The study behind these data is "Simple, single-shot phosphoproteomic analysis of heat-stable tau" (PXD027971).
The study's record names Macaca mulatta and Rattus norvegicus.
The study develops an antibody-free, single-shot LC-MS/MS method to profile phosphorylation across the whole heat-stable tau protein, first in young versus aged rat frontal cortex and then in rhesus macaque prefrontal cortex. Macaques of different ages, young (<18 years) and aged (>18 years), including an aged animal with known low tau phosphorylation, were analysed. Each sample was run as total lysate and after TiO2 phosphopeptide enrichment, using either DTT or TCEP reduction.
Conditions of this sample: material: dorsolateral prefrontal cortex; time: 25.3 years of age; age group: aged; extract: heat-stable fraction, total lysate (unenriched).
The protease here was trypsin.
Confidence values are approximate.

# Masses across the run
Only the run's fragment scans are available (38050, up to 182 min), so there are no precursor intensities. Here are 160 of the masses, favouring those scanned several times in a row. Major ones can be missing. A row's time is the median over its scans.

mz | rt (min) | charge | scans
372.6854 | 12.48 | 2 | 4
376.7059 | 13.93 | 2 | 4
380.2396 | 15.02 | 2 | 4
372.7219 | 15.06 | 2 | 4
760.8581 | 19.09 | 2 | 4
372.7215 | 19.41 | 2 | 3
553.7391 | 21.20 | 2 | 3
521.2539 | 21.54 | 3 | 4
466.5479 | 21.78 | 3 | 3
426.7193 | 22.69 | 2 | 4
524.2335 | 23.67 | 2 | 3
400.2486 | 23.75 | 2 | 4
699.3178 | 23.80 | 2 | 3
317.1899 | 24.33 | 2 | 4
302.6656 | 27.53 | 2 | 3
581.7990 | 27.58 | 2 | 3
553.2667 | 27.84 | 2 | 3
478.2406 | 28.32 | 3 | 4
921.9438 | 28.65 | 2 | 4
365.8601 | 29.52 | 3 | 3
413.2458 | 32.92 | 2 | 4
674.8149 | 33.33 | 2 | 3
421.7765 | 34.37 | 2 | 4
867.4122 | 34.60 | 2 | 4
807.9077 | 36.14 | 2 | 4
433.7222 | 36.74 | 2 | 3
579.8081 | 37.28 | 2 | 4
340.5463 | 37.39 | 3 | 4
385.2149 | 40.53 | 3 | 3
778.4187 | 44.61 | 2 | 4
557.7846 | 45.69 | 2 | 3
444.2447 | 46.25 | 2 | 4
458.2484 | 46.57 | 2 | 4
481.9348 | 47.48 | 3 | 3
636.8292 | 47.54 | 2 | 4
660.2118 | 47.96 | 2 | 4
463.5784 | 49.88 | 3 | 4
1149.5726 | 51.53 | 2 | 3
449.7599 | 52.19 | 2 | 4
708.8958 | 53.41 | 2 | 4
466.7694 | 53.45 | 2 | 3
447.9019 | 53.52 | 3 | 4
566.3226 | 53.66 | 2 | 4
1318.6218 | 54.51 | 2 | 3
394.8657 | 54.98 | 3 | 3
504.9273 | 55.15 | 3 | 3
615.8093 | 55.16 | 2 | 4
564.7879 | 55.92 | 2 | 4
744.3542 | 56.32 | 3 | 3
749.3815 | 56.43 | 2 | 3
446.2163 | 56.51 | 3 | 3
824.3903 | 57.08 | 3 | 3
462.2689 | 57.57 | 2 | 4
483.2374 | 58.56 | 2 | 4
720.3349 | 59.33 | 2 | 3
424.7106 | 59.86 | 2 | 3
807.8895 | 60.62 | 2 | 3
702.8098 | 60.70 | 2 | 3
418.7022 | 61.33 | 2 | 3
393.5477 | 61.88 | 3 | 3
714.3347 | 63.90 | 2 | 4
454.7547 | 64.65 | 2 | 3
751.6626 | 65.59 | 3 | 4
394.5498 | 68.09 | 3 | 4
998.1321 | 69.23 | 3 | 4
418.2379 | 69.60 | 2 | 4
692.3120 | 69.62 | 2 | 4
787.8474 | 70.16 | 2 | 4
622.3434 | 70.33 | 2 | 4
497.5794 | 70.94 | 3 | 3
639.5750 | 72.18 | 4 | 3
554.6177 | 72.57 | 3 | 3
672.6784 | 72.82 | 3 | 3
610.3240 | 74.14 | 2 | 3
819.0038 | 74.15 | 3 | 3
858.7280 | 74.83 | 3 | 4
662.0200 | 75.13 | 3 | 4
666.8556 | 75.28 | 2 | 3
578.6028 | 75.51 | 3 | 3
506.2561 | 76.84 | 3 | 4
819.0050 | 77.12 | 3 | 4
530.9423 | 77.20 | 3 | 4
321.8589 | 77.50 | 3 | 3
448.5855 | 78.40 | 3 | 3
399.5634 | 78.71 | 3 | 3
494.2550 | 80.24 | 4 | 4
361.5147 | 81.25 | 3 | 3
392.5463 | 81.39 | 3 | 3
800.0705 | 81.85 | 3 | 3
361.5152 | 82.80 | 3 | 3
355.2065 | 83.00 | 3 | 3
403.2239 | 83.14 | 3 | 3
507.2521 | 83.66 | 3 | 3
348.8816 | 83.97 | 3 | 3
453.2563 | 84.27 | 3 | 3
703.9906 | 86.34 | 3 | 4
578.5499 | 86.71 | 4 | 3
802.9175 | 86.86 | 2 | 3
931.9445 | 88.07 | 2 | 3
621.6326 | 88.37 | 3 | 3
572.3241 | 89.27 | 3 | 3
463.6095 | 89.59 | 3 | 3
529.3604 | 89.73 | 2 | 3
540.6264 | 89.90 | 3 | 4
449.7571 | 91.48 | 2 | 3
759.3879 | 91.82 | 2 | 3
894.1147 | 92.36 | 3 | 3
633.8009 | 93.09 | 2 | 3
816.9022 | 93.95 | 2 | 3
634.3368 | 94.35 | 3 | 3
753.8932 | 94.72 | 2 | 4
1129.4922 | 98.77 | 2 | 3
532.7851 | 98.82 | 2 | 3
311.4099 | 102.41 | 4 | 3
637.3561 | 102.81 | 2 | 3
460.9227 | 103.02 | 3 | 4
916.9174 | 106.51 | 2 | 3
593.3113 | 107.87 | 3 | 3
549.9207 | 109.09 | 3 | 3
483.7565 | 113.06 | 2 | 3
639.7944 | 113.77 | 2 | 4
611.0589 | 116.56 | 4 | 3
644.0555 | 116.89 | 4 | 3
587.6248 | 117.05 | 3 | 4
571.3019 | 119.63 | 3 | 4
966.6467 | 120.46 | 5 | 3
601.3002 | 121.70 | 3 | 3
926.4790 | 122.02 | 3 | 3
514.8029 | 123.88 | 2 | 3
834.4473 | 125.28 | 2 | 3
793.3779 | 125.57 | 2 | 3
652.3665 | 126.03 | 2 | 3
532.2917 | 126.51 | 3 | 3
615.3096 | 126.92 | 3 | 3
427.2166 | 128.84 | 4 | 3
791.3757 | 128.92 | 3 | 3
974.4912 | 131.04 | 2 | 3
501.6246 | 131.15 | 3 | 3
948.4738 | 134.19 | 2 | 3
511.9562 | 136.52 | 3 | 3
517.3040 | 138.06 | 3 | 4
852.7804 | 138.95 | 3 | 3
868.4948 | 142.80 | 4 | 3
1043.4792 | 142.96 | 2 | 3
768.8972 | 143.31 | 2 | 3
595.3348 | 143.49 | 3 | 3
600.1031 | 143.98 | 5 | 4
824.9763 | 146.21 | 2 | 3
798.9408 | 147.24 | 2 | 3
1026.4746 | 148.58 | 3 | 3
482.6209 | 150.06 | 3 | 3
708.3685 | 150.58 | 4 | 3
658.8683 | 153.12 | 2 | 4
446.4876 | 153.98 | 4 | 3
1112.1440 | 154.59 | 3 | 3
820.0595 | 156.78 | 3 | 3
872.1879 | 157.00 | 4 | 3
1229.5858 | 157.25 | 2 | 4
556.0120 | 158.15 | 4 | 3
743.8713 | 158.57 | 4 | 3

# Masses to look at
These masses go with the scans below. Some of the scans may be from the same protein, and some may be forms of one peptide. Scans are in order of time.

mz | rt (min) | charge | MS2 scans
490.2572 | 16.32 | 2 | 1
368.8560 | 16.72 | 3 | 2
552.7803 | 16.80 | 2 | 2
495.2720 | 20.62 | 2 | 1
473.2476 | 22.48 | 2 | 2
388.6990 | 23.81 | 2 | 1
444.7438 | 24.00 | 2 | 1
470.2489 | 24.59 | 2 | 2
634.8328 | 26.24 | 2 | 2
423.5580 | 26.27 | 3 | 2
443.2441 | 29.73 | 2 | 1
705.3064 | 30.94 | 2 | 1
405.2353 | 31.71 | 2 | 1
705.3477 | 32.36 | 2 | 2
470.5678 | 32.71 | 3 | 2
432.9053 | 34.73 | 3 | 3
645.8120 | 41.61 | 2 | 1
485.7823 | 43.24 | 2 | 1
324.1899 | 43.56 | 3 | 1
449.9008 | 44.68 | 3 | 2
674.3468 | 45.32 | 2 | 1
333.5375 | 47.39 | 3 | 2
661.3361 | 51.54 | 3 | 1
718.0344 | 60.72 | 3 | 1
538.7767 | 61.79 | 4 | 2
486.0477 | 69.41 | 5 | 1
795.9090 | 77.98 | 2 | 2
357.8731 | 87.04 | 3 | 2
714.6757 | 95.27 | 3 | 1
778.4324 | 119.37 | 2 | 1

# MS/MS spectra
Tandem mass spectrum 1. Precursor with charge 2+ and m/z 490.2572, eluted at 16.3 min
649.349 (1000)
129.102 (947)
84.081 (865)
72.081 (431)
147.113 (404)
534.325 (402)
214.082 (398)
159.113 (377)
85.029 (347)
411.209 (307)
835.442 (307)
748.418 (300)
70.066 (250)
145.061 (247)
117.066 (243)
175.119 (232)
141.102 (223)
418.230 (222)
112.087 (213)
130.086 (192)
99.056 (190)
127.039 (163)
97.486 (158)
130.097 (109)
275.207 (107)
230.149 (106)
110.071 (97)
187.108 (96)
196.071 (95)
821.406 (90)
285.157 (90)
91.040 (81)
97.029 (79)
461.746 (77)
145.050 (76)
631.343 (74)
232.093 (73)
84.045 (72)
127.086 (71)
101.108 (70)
Suggested sequence: GSSVDSATKK [0.99]
Fragment matches:
72.08: immonium V
84.08: immonium K-NH3
101.11: immonium K
117.07: a2
129.10: y1-H2O
130.09: y1-NH3
145.06: b2
147.11: y1
159.11: int SV-CO
187.11: int SV
214.08: b3-H2O
230.15: int TK
232.09: b3
275.21: y2
418.23: y8++
461.75: y9++
534.33: y5
631.34: y6-H2O
649.35: y6
748.42: y7
835.44: y8

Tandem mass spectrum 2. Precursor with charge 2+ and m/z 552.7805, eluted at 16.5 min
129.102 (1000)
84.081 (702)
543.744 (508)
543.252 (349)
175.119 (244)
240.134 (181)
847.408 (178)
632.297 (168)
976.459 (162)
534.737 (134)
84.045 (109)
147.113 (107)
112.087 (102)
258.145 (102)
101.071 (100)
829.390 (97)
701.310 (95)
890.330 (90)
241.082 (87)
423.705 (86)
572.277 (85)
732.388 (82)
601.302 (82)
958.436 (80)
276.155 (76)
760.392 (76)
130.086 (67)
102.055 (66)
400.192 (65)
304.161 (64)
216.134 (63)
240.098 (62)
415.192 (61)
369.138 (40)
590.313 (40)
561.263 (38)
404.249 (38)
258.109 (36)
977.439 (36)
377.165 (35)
Suggested sequence: KEDAAGEKEK [0.99]
Fragment matches:
84.05: immonium E-H2O
84.08: immonium K-NH3
102.06: immonium E
129.10: y1-H2O
130.09: y1-NH3
147.11: y1
240.13: b2-H2O
258.11: int DAA
258.15: b2
276.16: y2
404.25: y3
590.31: y5
701.31: b7
732.39: y7
847.41: y8
976.46: y9

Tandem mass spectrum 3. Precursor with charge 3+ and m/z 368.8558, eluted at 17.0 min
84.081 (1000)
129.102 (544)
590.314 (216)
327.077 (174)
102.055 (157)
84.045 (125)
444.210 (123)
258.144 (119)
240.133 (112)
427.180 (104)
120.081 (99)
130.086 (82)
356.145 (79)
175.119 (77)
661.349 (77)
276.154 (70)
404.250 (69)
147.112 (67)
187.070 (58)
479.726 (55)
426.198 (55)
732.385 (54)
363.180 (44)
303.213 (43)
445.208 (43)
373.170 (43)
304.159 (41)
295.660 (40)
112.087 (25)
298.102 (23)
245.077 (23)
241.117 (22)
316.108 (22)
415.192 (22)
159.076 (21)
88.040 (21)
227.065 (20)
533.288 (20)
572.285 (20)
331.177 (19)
The same neutral mass as scan 2, in a different charge state and at about the same time. Shared peaks include scan 2's b2, y1, y2, y3, y5 and y7.
Suggested sequence: KEDAAGEKEK [0.99]
Fragment matches:
84.05: immonium E-H2O
84.08: immonium K-NH3
88.04: immonium D
102.06: immonium E
129.10: y1-H2O
130.09: y1-NH3
147.11: y1
240.13: b2-H2O
241.12: b2-NH3
258.14: b2
276.15: y2
295.66: y5++
331.18: y6++
356.15: b3-NH3
363.18: prec-NH3+++
373.17: b3
404.25: y3
426.20: b4-H2O
427.18: b4-NH3
444.21: b4
479.73: b9++
533.29: y4
590.31: y5
661.35: y6
732.39: y7

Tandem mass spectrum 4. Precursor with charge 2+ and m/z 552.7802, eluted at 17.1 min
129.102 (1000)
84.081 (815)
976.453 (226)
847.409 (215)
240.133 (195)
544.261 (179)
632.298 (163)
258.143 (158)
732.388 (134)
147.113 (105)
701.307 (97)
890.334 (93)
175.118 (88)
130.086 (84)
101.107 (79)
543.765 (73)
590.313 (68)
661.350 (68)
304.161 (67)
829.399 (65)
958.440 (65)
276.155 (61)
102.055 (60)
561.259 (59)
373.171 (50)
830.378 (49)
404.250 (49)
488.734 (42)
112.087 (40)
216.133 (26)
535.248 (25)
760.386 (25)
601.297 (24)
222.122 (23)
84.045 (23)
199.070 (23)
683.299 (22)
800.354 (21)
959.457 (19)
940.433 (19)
Same neutral mass as scan 3, at another charge and at about the same time. Recurring here: that scan's b2, b3, y1, y2, y3, y5, y6 and y7.
Suggested sequence: KEDAAGEKEK [0.99]
Fragment matches:
84.05: immonium E-H2O
84.08: immonium K-NH3
101.11: a1
102.06: immonium E
129.10: y1-H2O
130.09: y1-NH3
147.11: y1
240.13: b2-H2O
258.14: b2
276.16: y2
373.17: b3
404.25: y3
488.73: y9++
543.77: prec-H2O++
544.26: prec-NH3++
590.31: y5
661.35: y6
683.30: b7-H2O
701.31: b7
732.39: y7
829.40: b8
830.38: y8-NH3
847.41: y8
940.43: b9-H2O
958.44: b9
976.45: y9

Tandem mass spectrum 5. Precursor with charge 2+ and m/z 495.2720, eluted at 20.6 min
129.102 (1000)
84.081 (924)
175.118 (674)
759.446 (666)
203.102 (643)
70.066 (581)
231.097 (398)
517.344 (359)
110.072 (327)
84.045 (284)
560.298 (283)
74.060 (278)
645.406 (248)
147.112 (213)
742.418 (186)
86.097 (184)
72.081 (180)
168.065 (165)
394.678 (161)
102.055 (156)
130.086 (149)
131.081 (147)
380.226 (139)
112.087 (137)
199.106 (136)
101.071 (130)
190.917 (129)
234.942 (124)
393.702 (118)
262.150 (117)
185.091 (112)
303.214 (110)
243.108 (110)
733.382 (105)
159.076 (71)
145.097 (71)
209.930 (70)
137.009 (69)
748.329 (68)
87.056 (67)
Suggested sequence: TENQTIKR [0.99]
Fragment matches:
74.06: a1
84.05: immonium E-H2O
84.08: immonium K-NH3
86.10: immonium L/I
87.06: immonium N
101.07: immonium Q
102.06: immonium E
112.09: immonium R-NH3
175.12: y1
203.10: a2
231.10: b2
303.21: y2
380.23: y6++
517.34: y4
645.41: y5
742.42: y6-NH3
759.45: y6

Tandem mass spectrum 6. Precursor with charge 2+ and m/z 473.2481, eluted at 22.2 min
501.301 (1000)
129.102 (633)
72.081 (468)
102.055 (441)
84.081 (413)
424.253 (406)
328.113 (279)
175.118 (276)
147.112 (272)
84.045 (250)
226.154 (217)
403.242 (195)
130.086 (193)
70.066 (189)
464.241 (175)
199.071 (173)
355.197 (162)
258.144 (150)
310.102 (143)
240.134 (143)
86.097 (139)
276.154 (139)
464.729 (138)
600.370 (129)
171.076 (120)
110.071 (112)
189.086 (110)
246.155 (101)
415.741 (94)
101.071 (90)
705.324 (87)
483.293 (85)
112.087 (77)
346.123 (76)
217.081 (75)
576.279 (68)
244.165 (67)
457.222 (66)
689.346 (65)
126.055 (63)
Suggested sequence: ESEVPKEK [0.99]
Fragment matches:
70.07: immonium P
72.08: immonium V
84.05: immonium E-H2O
84.08: immonium K-NH3
102.06: a1
129.10: y1-H2O
130.09: y1-NH3
147.11: y1
189.09: a2
199.07: b2-H2O
217.08: b2
226.15: int PK
258.14: y2-H2O
276.15: y2
328.11: b3-H2O
346.12: b3
355.20: int PKE
464.24: prec-H2O++
464.73: prec-NH3++
483.29: y4-H2O
501.30: y4
600.37: y5

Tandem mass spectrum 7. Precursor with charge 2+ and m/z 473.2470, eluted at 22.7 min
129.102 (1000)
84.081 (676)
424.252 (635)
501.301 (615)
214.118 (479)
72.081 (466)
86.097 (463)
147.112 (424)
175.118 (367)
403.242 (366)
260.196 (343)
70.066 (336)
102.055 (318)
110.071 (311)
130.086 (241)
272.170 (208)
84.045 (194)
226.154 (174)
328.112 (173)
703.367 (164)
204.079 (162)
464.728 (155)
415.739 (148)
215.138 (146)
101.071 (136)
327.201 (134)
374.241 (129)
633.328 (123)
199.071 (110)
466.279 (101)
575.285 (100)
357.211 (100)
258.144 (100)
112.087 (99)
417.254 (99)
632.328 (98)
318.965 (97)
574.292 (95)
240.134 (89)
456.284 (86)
Suggested sequence: ESEVPKEK [0.90]
Fragment matches:
70.07: immonium P
72.08: immonium V
84.05: immonium E-H2O
84.08: immonium K-NH3
102.06: a1
129.10: y1-H2O
130.09: y1-NH3
147.11: y1
199.07: b2-H2O
258.14: y2-H2O
328.11: b3-H2O
464.73: prec-NH3++
501.30: y4

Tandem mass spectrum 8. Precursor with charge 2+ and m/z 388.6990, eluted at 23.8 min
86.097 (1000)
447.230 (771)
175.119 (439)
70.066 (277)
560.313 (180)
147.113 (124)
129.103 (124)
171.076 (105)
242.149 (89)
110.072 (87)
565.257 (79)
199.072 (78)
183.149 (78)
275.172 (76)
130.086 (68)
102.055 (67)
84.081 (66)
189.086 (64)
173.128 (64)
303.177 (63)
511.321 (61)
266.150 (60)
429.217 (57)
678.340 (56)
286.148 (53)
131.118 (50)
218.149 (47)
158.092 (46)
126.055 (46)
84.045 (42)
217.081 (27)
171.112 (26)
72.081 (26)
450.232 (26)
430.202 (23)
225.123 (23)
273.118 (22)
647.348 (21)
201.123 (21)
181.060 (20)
Suggested sequence: ESLGSQR [0.99]
Fragment matches:
84.05: immonium E-H2O
86.10: immonium L/I
102.06: a1
158.09: y1-NH3
171.11: int LG
173.13: int SL-CO
175.12: y1
189.09: a2
199.07: b2-H2O
201.12: int SL
217.08: b2
273.12: int GSQ
286.15: y2-NH3
303.18: y2
429.22: y4-H2O
430.20: y4-NH3
447.23: y4
560.31: y5
647.35: y6

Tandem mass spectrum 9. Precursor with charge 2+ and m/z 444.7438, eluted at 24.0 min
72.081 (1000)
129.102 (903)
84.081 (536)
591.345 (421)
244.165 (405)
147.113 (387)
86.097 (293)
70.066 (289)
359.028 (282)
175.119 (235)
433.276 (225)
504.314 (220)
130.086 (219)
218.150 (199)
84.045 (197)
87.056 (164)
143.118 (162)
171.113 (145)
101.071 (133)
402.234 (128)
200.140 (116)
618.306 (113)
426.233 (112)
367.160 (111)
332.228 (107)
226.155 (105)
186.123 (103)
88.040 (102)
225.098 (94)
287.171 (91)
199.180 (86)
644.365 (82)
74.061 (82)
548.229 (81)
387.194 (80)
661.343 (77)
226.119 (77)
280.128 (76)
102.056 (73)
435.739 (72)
Suggested sequence: [-17.0265]-QSVSATGKK [0.99]
Fragment matches:
72.08: immonium V
74.06: immonium T
84.05: a1
84.08: immonium K-NH3
101.07: immonium Q
129.10: y1-H2O
130.09: y1-NH3
147.11: y1
280.13: b3-H2O
287.17: y6-H2O++
332.23: y3
367.16: b4-H2O
433.28: y4
435.74: prec-H2O++
504.31: y5
591.35: y6

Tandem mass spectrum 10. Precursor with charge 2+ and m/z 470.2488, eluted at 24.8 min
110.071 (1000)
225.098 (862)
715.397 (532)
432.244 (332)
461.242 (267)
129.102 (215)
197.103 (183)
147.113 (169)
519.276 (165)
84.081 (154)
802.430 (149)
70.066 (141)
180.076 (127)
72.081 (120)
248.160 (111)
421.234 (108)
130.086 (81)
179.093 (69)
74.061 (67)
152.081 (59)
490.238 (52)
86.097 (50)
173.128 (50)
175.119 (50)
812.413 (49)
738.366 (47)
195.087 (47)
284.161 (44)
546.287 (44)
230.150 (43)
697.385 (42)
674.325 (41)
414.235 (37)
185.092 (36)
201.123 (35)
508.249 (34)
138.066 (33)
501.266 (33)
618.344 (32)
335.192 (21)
Suggested sequence: HSPVSPSTK [0.99]
Fragment matches:
70.07: immonium P
72.08: immonium V
74.06: immonium T
84.08: immonium K-NH3
110.07: immonium H
129.10: y1-H2O
130.09: y1-NH3
147.11: y1
185.09: int SP
197.10: a2
225.10: b2
230.15: y2-H2O
248.16: y2
284.16: int SPV
335.19: y3
414.24: y4-H2O
432.24: y4
461.24: prec-H2O++
490.24: b5-H2O
501.27: y5-H2O
508.25: b5
519.28: y5
618.34: y6
674.33: b7-H2O
697.39: y7-H2O
715.40: y7
802.43: y8

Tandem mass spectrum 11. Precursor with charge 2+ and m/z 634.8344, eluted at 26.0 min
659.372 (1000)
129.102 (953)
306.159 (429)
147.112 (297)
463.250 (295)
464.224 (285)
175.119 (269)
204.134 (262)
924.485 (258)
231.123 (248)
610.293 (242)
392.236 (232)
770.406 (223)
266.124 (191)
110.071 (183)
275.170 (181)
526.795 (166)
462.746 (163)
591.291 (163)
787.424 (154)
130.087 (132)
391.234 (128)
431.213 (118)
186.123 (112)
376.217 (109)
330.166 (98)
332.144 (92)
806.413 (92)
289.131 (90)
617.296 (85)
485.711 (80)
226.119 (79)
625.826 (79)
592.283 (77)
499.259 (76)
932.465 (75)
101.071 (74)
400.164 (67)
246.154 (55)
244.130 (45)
Suggested sequence: TDKHQPVSTAGK [0.99]
Fragment matches:
101.07: immonium Q
110.07: immonium H
129.10: y1-H2O
130.09: y1-NH3
147.11: y1
186.12: y2-H2O
204.13: y2
226.12: int QP
244.13: int DK
266.12: int HQ
275.17: y3
376.22: y4
462.75: y9++
463.25: y5
464.22: b4-H2O
526.80: y10++
592.28: b5-H2O
610.29: b5
625.83: prec-H2O++
659.37: y7
770.41: y8-NH3
787.42: y8
806.41: b7
924.49: y9

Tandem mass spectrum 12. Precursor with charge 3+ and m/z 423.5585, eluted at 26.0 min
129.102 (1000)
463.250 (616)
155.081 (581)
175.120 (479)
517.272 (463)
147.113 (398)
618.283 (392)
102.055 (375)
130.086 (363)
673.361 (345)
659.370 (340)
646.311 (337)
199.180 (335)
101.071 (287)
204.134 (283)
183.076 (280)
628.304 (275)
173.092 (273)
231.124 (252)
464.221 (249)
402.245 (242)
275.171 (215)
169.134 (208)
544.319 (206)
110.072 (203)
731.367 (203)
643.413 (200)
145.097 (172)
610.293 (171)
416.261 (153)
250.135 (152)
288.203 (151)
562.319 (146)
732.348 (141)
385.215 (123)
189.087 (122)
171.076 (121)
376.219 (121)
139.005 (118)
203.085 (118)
Same neutral mass as scan 11, in a different charge state and at about the same time. The peaks in common include scan 11's b5, y1, y2, y3, y4, y5 and y7.
Suggested sequence: TDKHQPVSTAGK [0.99]
Fragment matches:
101.07: immonium Q
110.07: immonium H
129.10: y1-H2O
130.09: y1-NH3
147.11: y1
173.09: b3++
189.09: a2
204.13: y2
275.17: y3
376.22: y4
385.22: y8-H2O++
463.25: y5
464.22: b4-H2O
562.32: y6
610.29: b5
659.37: y7

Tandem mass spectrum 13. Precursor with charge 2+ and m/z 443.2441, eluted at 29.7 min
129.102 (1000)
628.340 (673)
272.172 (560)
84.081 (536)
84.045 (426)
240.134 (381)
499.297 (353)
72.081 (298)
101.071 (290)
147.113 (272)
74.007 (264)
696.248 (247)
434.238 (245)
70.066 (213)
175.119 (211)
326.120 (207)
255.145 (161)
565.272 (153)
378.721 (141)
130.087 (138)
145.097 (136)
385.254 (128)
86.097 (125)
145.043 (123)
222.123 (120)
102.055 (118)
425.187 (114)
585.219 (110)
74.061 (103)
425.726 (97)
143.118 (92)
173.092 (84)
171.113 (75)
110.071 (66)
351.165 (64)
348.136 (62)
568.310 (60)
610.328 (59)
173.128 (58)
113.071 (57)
Suggested sequence: EKENIPR [0.99]
Fragment matches:
70.07: immonium P
84.05: immonium E-H2O
84.08: immonium K-NH3
86.10: immonium L/I
102.06: a1
175.12: y1
240.13: b2-H2O
255.15: y2-NH3
272.17: y2
378.72: y6++
385.25: y3
434.24: prec-H2O++
499.30: y4
610.33: y5-H2O
628.34: y5

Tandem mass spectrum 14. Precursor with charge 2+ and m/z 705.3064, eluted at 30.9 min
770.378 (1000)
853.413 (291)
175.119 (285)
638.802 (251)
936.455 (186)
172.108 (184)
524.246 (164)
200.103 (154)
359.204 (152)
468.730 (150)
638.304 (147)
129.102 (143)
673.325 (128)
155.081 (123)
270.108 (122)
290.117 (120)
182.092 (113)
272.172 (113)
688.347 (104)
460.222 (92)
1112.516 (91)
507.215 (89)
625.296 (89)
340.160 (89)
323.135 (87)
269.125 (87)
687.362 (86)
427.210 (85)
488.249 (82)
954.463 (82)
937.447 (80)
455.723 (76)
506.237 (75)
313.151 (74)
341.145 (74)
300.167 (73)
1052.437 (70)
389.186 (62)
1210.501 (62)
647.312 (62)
Suggested sequence: QASATT[+79.9663]PGQESPR [0.99]
Fragment matches:
155.08: int PG
172.11: a2
175.12: y1
182.09: b2-H2O
200.10: b2
269.13: b3-H2O
270.11: b3-NH3
272.17: y2
340.16: b4-H2O
341.15: b4-NH3
359.20: y3
427.21: y8-H3PO4++
488.25: y4
673.33: y6
770.38: y7
853.41: y8-H3PO4
954.46: y9-H3PO4
1052.44: y9
1210.50: y11

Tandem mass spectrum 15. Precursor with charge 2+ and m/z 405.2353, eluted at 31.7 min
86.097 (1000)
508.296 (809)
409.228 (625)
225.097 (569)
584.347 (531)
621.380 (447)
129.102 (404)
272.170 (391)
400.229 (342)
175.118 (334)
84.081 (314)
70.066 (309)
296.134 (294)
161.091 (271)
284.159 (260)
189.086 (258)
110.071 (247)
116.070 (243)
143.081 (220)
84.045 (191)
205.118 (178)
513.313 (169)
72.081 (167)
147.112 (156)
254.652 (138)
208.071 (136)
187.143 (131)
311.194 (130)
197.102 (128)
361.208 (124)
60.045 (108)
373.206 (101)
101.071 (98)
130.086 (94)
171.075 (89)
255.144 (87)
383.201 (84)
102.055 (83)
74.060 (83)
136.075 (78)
Suggested sequence: STIVHPR [0.99]
Fragment matches:
60.05: a1
70.07: immonium P
72.08: immonium V
74.06: immonium T
86.10: immonium L/I
110.07: immonium H
161.09: a2
171.08: b2-H2O
175.12: y1
189.09: b2
254.65: y4++
255.14: y2-NH3
272.17: y2
284.16: b3-H2O
311.19: y5++
409.23: y3
508.30: y4
621.38: y5

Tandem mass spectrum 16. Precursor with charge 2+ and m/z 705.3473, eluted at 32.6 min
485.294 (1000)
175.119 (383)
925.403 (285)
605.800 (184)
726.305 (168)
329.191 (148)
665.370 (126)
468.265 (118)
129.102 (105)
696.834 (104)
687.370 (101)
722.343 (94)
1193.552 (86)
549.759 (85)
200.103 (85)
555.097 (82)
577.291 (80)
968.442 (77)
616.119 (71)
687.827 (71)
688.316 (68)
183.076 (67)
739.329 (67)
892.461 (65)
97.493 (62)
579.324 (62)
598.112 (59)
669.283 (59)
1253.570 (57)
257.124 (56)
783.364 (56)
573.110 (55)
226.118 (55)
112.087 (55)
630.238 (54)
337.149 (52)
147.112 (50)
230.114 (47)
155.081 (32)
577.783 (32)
Suggested sequence: AQGPAGQEADGPRR [0.90]
Fragment matches:
112.09: immonium R-NH3
155.08: int GP
175.12: y1
183.08: b2-NH3
200.10: b2
226.12: int GPA
257.12: b3
337.15: b4-NH3
468.27: y4-NH3
485.29: y4
577.29: y11++
605.80: y12++
696.83: prec-NH3++
739.33: b8
925.40: b10

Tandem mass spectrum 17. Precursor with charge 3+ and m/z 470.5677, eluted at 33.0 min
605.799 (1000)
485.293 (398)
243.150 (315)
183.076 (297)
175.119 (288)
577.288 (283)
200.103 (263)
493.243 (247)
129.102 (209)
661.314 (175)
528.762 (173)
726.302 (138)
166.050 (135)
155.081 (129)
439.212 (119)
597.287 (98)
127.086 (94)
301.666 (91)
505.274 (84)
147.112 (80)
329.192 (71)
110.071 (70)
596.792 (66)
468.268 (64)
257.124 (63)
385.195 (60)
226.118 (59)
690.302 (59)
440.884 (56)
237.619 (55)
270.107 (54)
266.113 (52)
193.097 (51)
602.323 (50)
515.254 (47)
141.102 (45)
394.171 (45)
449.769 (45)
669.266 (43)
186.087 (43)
Same neutral mass as scan 16, in a different charge state and at about the same time. Shared peaks include that scan's b2, b3, y1, y4, y11++ and y12++.
Suggested sequence: AQGPAGQEADGPRR [0.90]
Fragment matches:
127.09: int GP-CO
155.08: int GP
175.12: y1
183.08: b2-NH3
186.09: int QG
200.10: b2
226.12: int GPA
243.15: y4++
257.12: b3
270.11: int DGP
385.20: y11+++
468.27: y4-NH3
485.29: y4
493.24: y9++
528.76: y10++
577.29: y11++
596.79: y12-H2O++
597.29: y12-NH3++
605.80: y12++
661.31: y13-NH3++

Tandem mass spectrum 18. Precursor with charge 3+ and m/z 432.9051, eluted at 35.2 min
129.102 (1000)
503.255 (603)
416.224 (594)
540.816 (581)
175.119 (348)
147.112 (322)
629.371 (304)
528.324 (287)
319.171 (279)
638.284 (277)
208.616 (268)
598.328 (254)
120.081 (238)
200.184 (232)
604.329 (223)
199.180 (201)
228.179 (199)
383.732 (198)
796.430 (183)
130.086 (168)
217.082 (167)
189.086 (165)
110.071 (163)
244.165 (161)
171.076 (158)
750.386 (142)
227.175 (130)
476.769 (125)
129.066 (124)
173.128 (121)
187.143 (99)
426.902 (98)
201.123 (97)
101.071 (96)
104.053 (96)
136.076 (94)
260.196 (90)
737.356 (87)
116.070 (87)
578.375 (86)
Suggested sequence: TDKRPPVSPSGR [0.98]
Fragment matches:
175.12: y1
189.09: a2
208.62: y4++
217.08: b2
319.17: y3
416.22: y4
426.90: prec-H2O+++
476.77: y9++
503.26: y5
540.82: y10++
598.33: b5
796.43: y8

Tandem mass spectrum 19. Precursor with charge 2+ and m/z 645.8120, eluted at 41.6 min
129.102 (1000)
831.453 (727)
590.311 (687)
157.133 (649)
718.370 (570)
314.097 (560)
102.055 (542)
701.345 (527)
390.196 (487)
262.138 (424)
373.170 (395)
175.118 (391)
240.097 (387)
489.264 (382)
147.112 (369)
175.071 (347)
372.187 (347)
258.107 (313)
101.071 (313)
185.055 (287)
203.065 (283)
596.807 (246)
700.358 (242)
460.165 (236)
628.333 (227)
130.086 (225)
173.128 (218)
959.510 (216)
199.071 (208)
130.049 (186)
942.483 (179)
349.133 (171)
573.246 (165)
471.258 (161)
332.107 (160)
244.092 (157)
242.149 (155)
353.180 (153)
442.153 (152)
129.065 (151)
Suggested sequence: DSEQLQTVQDK [0.99]
Fragment matches:
101.07: immonium Q
102.06: immonium E
129.10: y1-H2O
130.09: y1-NH3
147.11: y1
175.07: a2
185.06: b2-H2O
203.07: b2
240.10: int EQ-H2O
242.15: int QL
244.09: int QD
258.11: int EQ
262.14: y2
314.10: b3-H2O
332.11: b3
372.19: y3-H2O
373.17: y3-NH3
390.20: y3
442.15: b4-H2O
460.17: b4
471.26: y4-H2O
489.26: y4
573.25: b5
590.31: y5
700.36: y6-H2O
701.35: y6-NH3
718.37: y6
831.45: y7
942.48: y8-NH3
959.51: y8

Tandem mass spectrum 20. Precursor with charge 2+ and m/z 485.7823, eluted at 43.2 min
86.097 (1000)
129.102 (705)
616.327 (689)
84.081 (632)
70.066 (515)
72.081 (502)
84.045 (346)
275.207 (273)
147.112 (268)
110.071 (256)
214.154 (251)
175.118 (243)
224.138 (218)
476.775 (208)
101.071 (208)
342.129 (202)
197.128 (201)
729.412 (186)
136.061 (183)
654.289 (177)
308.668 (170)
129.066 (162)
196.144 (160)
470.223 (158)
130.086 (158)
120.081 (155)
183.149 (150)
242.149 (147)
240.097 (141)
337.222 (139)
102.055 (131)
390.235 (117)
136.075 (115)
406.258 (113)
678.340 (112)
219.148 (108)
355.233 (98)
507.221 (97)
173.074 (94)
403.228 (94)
Suggested sequence: QLLPEDKK [0.99]
Fragment matches:
70.07: immonium P
84.05: immonium E-H2O
84.08: immonium K-NH3
86.10: immonium L/I
101.07: a1
102.06: immonium E
129.10: y1-H2O
130.09: y1-NH3
147.11: y1
214.15: a2
224.14: b2-H2O
242.15: b2
275.21: y2
308.67: y5++
337.22: b3-H2O
342.13: int PED
355.23: b3
390.24: y3
470.22: int PEDK
476.78: prec-H2O++
616.33: y5
678.34: b6-H2O
729.41: y6

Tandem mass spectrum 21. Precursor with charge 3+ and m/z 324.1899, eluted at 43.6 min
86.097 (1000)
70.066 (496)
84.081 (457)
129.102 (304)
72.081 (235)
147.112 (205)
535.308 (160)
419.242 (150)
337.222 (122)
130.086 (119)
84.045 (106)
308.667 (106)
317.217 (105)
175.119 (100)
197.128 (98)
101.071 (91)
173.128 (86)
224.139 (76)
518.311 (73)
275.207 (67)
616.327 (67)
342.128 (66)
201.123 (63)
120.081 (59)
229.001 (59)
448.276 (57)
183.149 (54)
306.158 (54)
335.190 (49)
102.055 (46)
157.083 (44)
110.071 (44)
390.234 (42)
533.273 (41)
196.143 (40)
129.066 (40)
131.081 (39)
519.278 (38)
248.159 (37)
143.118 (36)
Same neutral mass as scan 20, at another charge and at about the same time. Shared peaks include that scan's y1, y2, y3, y5 and y5++.
Suggested sequence: QLLPEDKK [0.99]
Fragment matches:
70.07: immonium P
84.05: immonium E-H2O
84.08: immonium K-NH3
86.10: immonium L/I
101.07: a1
102.06: immonium E
129.10: y1-H2O
130.09: y1-NH3
147.11: y1
224.14: b2-H2O
275.21: y2
308.67: y5++
337.22: b3-H2O
342.13: int PED
390.23: y3
519.28: y4
616.33: y5

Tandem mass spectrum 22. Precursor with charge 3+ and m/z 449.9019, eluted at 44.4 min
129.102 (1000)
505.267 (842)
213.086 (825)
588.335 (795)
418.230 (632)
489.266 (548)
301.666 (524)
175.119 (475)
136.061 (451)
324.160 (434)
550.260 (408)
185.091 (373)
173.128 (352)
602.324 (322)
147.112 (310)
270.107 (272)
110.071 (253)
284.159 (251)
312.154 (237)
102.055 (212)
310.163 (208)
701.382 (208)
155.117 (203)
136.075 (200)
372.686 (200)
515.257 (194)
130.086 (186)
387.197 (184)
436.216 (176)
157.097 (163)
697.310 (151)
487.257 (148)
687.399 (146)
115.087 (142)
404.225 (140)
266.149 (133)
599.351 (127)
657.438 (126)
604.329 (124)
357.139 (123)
Suggested sequence: TERYPPVSPSSK [0.99]
Fragment matches:
102.06: immonium E
129.10: y1-H2O
130.09: y1-NH3
136.08: immonium Y
147.11: y1
213.09: b2-H2O
266.15: int PVS-H2O
284.16: int PVS
324.16: b5++
372.69: b6++
387.20: b3
418.23: y4
550.26: b4
604.33: y6
701.38: y7

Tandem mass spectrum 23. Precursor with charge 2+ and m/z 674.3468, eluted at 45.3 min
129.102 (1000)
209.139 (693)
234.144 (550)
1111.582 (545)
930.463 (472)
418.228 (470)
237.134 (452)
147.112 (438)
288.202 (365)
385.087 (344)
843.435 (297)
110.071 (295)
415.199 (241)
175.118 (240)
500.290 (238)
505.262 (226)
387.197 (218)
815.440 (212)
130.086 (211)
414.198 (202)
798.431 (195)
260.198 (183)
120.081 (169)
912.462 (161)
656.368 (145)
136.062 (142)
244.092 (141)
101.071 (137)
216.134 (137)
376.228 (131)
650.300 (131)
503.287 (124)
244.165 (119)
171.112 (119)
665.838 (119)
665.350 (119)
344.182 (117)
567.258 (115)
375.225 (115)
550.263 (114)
The same neutral mass as scan 22, at another charge. Shared peaks include that scan's b3, b4, y1 and y4.
Suggested sequence: TERYPPVSPSSK [0.99]
Fragment matches:
129.10: y1-H2O
130.09: y1-NH3
147.11: y1
216.13: y2-H2O
234.14: y2
387.20: b3
418.23: y4
505.26: y5
550.26: b4
665.84: prec-NH3++
798.43: y8
815.44: a7
843.44: b7
912.46: b8-H2O
930.46: b8

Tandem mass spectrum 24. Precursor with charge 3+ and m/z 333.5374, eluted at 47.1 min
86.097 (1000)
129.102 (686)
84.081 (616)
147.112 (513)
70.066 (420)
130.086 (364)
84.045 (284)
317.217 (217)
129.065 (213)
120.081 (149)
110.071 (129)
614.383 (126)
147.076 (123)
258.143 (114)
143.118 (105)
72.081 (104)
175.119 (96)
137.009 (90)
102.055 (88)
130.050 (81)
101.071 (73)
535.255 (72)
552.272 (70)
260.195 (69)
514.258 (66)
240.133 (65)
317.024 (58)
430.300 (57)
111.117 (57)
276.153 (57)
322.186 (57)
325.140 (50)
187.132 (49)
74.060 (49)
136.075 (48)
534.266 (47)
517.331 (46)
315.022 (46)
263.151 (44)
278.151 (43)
Suggested sequence: QQKPSLGIK [0.99]
Fragment matches:
70.07: immonium P
74.06: y1++
84.05: immonium Q-NH3
84.08: immonium K-NH3
86.10: immonium L/I
101.07: a1
129.10: y1-H2O
130.09: y1-NH3
147.11: y1
240.13: int SLG-H2O
258.14: int SLG
260.20: y2
317.22: y3
430.30: y4
517.33: y5
552.27: b5-NH3
614.38: y6

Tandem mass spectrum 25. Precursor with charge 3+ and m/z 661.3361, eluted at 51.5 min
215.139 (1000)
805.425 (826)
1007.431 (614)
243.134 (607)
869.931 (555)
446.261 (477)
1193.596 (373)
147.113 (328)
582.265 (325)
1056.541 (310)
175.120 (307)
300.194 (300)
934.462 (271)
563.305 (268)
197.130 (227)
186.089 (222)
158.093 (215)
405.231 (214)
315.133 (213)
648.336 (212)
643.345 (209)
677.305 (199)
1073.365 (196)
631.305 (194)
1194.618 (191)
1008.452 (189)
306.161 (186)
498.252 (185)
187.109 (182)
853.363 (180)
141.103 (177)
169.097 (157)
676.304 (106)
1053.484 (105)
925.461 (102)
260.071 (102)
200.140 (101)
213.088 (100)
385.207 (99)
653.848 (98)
Suggested sequence: IETTTEIHSEKEHPTTK selected as M+1 [0.90]
Fragment matches:
147.11: y1
215.14: a2
243.13: b2
446.26: y4
653.85: y11++
869.93: y15++
925.46: b8
934.46: y16++
1056.54: y9
1193.60: y10

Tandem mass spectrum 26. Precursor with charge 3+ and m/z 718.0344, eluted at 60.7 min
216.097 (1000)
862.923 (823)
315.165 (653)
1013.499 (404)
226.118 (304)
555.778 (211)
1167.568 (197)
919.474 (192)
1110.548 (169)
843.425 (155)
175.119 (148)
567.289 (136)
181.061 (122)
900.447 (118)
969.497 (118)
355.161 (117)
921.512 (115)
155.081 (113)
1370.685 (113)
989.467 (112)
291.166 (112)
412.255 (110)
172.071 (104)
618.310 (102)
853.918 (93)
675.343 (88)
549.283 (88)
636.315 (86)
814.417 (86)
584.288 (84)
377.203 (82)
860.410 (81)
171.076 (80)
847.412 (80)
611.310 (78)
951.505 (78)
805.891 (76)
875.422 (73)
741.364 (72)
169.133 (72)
Suggested sequence: SQVLPQEGPVKESHSTATEK [0.90]
Fragment matches:
155.08: int GP
216.10: b2
226.12: int PQ
315.17: b3
355.16: int PQE
377.20: y3
549.28: y5
618.31: y6-H2O
636.32: y6
741.36: y14-H2O++
805.89: y15-NH3++
853.92: y16-H2O++
860.41: y8
862.92: y16++
919.47: y17++
1370.69: y13

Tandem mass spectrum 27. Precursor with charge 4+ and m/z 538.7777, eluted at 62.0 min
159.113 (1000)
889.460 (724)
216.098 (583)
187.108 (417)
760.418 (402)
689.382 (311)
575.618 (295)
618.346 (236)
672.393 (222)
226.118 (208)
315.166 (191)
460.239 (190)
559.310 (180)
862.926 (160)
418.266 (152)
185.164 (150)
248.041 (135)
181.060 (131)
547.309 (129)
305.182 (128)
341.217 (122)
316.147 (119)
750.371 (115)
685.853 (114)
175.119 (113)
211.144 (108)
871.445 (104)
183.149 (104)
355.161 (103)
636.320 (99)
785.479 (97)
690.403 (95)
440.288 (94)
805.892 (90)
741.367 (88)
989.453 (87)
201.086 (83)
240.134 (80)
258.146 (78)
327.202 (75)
The same neutral mass as scan 26, in a different charge state. Shared peaks include scan 26's b2, b3, y6 and y16++.
Suggested sequence: SQVLPQEGPVKESHSTATEK [0.90]
Fragment matches:
216.10: b2
258.15: y2-H2O
315.17: b3
341.22: int QVL
355.16: int PQE
460.24: y17++++
575.62: y16+++
636.32: y6
685.85: y13++
741.37: y14-H2O++
750.37: y14++
805.89: y15-NH3++
862.93: y16++
989.45: y9
Probable second peptide in the scan: SVEAAAELSAK, charge 2, m/z 538.29; its peaks: b2 187.11, y3 305.18, y4 418.27, y5 547.31, y6 618.35, y7 689.38, y8 760.42, y9 889.46

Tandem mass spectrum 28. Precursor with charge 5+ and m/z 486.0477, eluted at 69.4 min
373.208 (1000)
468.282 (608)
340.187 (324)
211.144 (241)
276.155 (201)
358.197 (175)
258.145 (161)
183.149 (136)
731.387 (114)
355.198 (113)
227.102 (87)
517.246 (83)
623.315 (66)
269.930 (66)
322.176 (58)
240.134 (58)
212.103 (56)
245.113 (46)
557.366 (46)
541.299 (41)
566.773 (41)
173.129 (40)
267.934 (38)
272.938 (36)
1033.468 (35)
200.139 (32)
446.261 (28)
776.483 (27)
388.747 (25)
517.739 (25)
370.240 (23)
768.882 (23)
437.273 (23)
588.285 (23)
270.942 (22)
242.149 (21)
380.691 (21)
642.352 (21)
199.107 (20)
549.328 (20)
Suggested sequence: ESTKIETTTEIHSEKEHPTTK [0.60]
Fragment matches:
446.26: y4
541.30: b5-H2O
588.29: y10-H2O++
623.32: y16+++
768.88: y13++

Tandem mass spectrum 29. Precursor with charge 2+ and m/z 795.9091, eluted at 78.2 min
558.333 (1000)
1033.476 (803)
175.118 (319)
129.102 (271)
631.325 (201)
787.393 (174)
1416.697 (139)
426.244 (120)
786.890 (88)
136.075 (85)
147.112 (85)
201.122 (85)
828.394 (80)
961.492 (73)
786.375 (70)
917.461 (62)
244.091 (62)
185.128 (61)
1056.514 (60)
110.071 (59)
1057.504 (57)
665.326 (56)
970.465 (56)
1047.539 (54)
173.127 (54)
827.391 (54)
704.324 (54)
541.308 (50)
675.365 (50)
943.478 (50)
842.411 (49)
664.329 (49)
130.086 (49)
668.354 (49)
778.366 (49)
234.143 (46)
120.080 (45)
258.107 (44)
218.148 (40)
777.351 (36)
Suggested sequence: no peptide assigned

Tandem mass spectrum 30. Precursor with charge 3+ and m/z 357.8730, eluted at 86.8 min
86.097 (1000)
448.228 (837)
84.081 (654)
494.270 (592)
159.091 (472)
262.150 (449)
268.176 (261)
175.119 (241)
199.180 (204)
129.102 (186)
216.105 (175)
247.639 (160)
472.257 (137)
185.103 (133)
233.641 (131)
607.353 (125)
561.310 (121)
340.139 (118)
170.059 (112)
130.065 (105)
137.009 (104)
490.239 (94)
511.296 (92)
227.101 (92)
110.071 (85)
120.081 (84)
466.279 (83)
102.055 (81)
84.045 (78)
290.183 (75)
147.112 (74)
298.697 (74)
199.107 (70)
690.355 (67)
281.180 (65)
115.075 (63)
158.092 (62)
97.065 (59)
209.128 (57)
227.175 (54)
Suggested sequence: KRPEIWSR [0.99]
Fragment matches:
84.05: immonium E-H2O
84.08: immonium K-NH3
86.10: immonium L/I
102.06: immonium E
158.09: y1-NH3
159.09: immonium W
175.12: y1
199.11: int PE-CO
216.11: y3-NH3++
227.10: int PE
247.64: b4-NH3++
262.15: y2
268.18: b2-NH3
448.23: y3
472.26: y7++
494.27: b4-NH3
511.30: b4
561.31: y4
607.35: b5-NH3
690.36: y5

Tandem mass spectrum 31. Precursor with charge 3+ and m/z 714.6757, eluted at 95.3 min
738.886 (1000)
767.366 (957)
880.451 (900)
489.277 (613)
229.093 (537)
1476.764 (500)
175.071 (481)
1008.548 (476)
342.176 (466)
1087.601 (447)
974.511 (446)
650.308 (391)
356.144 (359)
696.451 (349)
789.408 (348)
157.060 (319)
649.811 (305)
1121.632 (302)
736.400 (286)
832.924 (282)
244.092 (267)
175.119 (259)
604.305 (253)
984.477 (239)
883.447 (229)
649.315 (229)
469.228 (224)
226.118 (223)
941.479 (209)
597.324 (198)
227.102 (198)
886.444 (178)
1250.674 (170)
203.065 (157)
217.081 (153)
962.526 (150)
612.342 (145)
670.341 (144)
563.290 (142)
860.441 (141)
Suggested sequence: SSSDTSTPEELKIYDSNLR [0.99]
Fragment matches:
157.06: b2-H2O
175.07: b2
175.12: y1
203.07: int SD
217.08: int DT
227.10: int PE
244.09: b3-H2O
356.14: int PEE
469.23: int PEEL
489.28: y4
597.32: int PEELK
604.31: y5
738.89: y12++
767.37: y6
789.41: y13++
832.92: y14++
880.45: y7
883.45: y15++
1008.55: y8
1121.63: y9
1250.67: y10
1476.76: y12

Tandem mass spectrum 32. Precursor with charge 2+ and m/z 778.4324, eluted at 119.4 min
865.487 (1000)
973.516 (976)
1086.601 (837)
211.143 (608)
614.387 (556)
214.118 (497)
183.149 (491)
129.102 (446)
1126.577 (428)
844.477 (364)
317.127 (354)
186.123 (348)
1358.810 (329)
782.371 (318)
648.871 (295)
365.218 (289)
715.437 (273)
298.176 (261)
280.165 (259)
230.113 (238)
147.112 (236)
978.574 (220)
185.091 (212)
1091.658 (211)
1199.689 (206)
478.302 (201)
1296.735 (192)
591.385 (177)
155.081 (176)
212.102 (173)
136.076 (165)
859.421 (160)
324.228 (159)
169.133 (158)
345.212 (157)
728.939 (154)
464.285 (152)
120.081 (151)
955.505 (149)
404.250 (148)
Suggested sequence: ATSPLIEETPIGSIK [0.99]
Fragment matches:
129.10: y1-H2O
147.11: y1
155.08: b2-H2O
280.17: int SPL-H2O
298.18: int SPL
324.23: int PLI
404.25: y4
614.39: y6
648.87: y12++
715.44: y7
844.48: y8
955.51: y9-H2O
973.52: y9
1086.60: y10
1199.69: y11
1296.74: y12

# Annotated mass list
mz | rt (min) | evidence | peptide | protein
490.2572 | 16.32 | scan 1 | GSSVDSATKK | ANK2
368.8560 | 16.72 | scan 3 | KEDAAGEKEK | ANK2
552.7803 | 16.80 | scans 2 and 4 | KEDAAGEKEK | ANK2
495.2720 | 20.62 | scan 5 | TENQTIKR | ANK2
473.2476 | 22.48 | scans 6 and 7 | ESEVPKEK | ANK2
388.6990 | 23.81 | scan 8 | ESLGSQR | Zinc finger piccolo-type domain-containing protein (G7MIM0)
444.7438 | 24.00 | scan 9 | [-17.0265]-QSVSATGKK | C1H1orf146
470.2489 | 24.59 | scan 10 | HSPVSPSTK | ANK2
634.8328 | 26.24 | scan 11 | TDKHQPVSTAGK | ANK2
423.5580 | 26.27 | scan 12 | TDKHQPVSTAGK | ANK2
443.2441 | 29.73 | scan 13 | EKENIPR | C1H1orf146
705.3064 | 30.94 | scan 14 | QASATT[+79.9663]PGQESPR | Zinc finger piccolo-type domain-containing protein (G7MIM0)
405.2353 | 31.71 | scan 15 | STIVHPR | C1H1orf146
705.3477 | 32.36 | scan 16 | AQGPAGQEADGPRR | Zinc finger piccolo-type domain-containing protein (G7MIM0)
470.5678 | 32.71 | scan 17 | AQGPAGQEADGPRR | Zinc finger piccolo-type domain-containing protein (G7MIM0)
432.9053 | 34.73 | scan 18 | TDKRPPVSPSGR | ANK2
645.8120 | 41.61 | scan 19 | DSEQLQTVQDK | ANK2
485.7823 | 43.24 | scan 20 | QLLPEDKK | C1H1orf146
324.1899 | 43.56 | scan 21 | QLLPEDKK | C1H1orf146
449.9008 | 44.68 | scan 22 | TERYPPVSPSSK | ANK2
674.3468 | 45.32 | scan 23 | TERYPPVSPSSK | ANK2
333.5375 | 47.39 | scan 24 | QQKPSLGIK | ANK2
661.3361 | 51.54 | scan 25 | IETTTEIHSEKEHPTTK selected as M+1 | ANK2
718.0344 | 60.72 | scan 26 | SQVLPQEGPVKESHSTATEK | C1H1orf146
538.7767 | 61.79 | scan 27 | SQVLPQEGPVKESHSTATEK | C1H1orf146
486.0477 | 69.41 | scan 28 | ESTKIETTTEIHSEKEHPTTK (uncertain) | ANK2, if the peptide is right
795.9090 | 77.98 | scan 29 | unknown | -
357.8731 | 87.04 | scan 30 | KRPEIWSR | C1H1orf146
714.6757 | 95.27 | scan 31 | SSSDTSTPEELKIYDSNLR | C1H1orf146
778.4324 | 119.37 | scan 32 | ATSPLIEETPIGSIK | ANK2

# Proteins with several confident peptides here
- Scans 1, 2, 3, 4, 5, 6, 7, 10, 11, 12, 18, 19, 22, 23, 24, 25 and 32: 12 peptides of Ankyrin 2 (ANK2, F7H4E8). These scans cover residues 102-111, 1647-1657, 1689-1697, 1749-1763, 1835-1846, 1874-1882, 1906-1917, 1941-1952, 2041-2048, 2073-2082, 2103-2110 and 2263-2279 of its 4045 residues. Scan 28 may belong here too.
- Scans 8, 14, 16 and 17: 3 peptides of Zinc finger piccolo-type domain-containing protein (EGK_11633, G7MIM0). These scans cover residues 56-62, 70-82 and 86-99 of its 4131 residues.
- Scans 9, 13, 15, 20, 21, 26, 27, 30 and 31: 7 peptides of BTB/POZ domain-containing protein 8 (C1H1orf146, A0A5F8A6B3). These scans cover residues 1471-1489, 1516-1537, 1699-1707, 1719-1726 and 1782-1801 of its 1964 residues.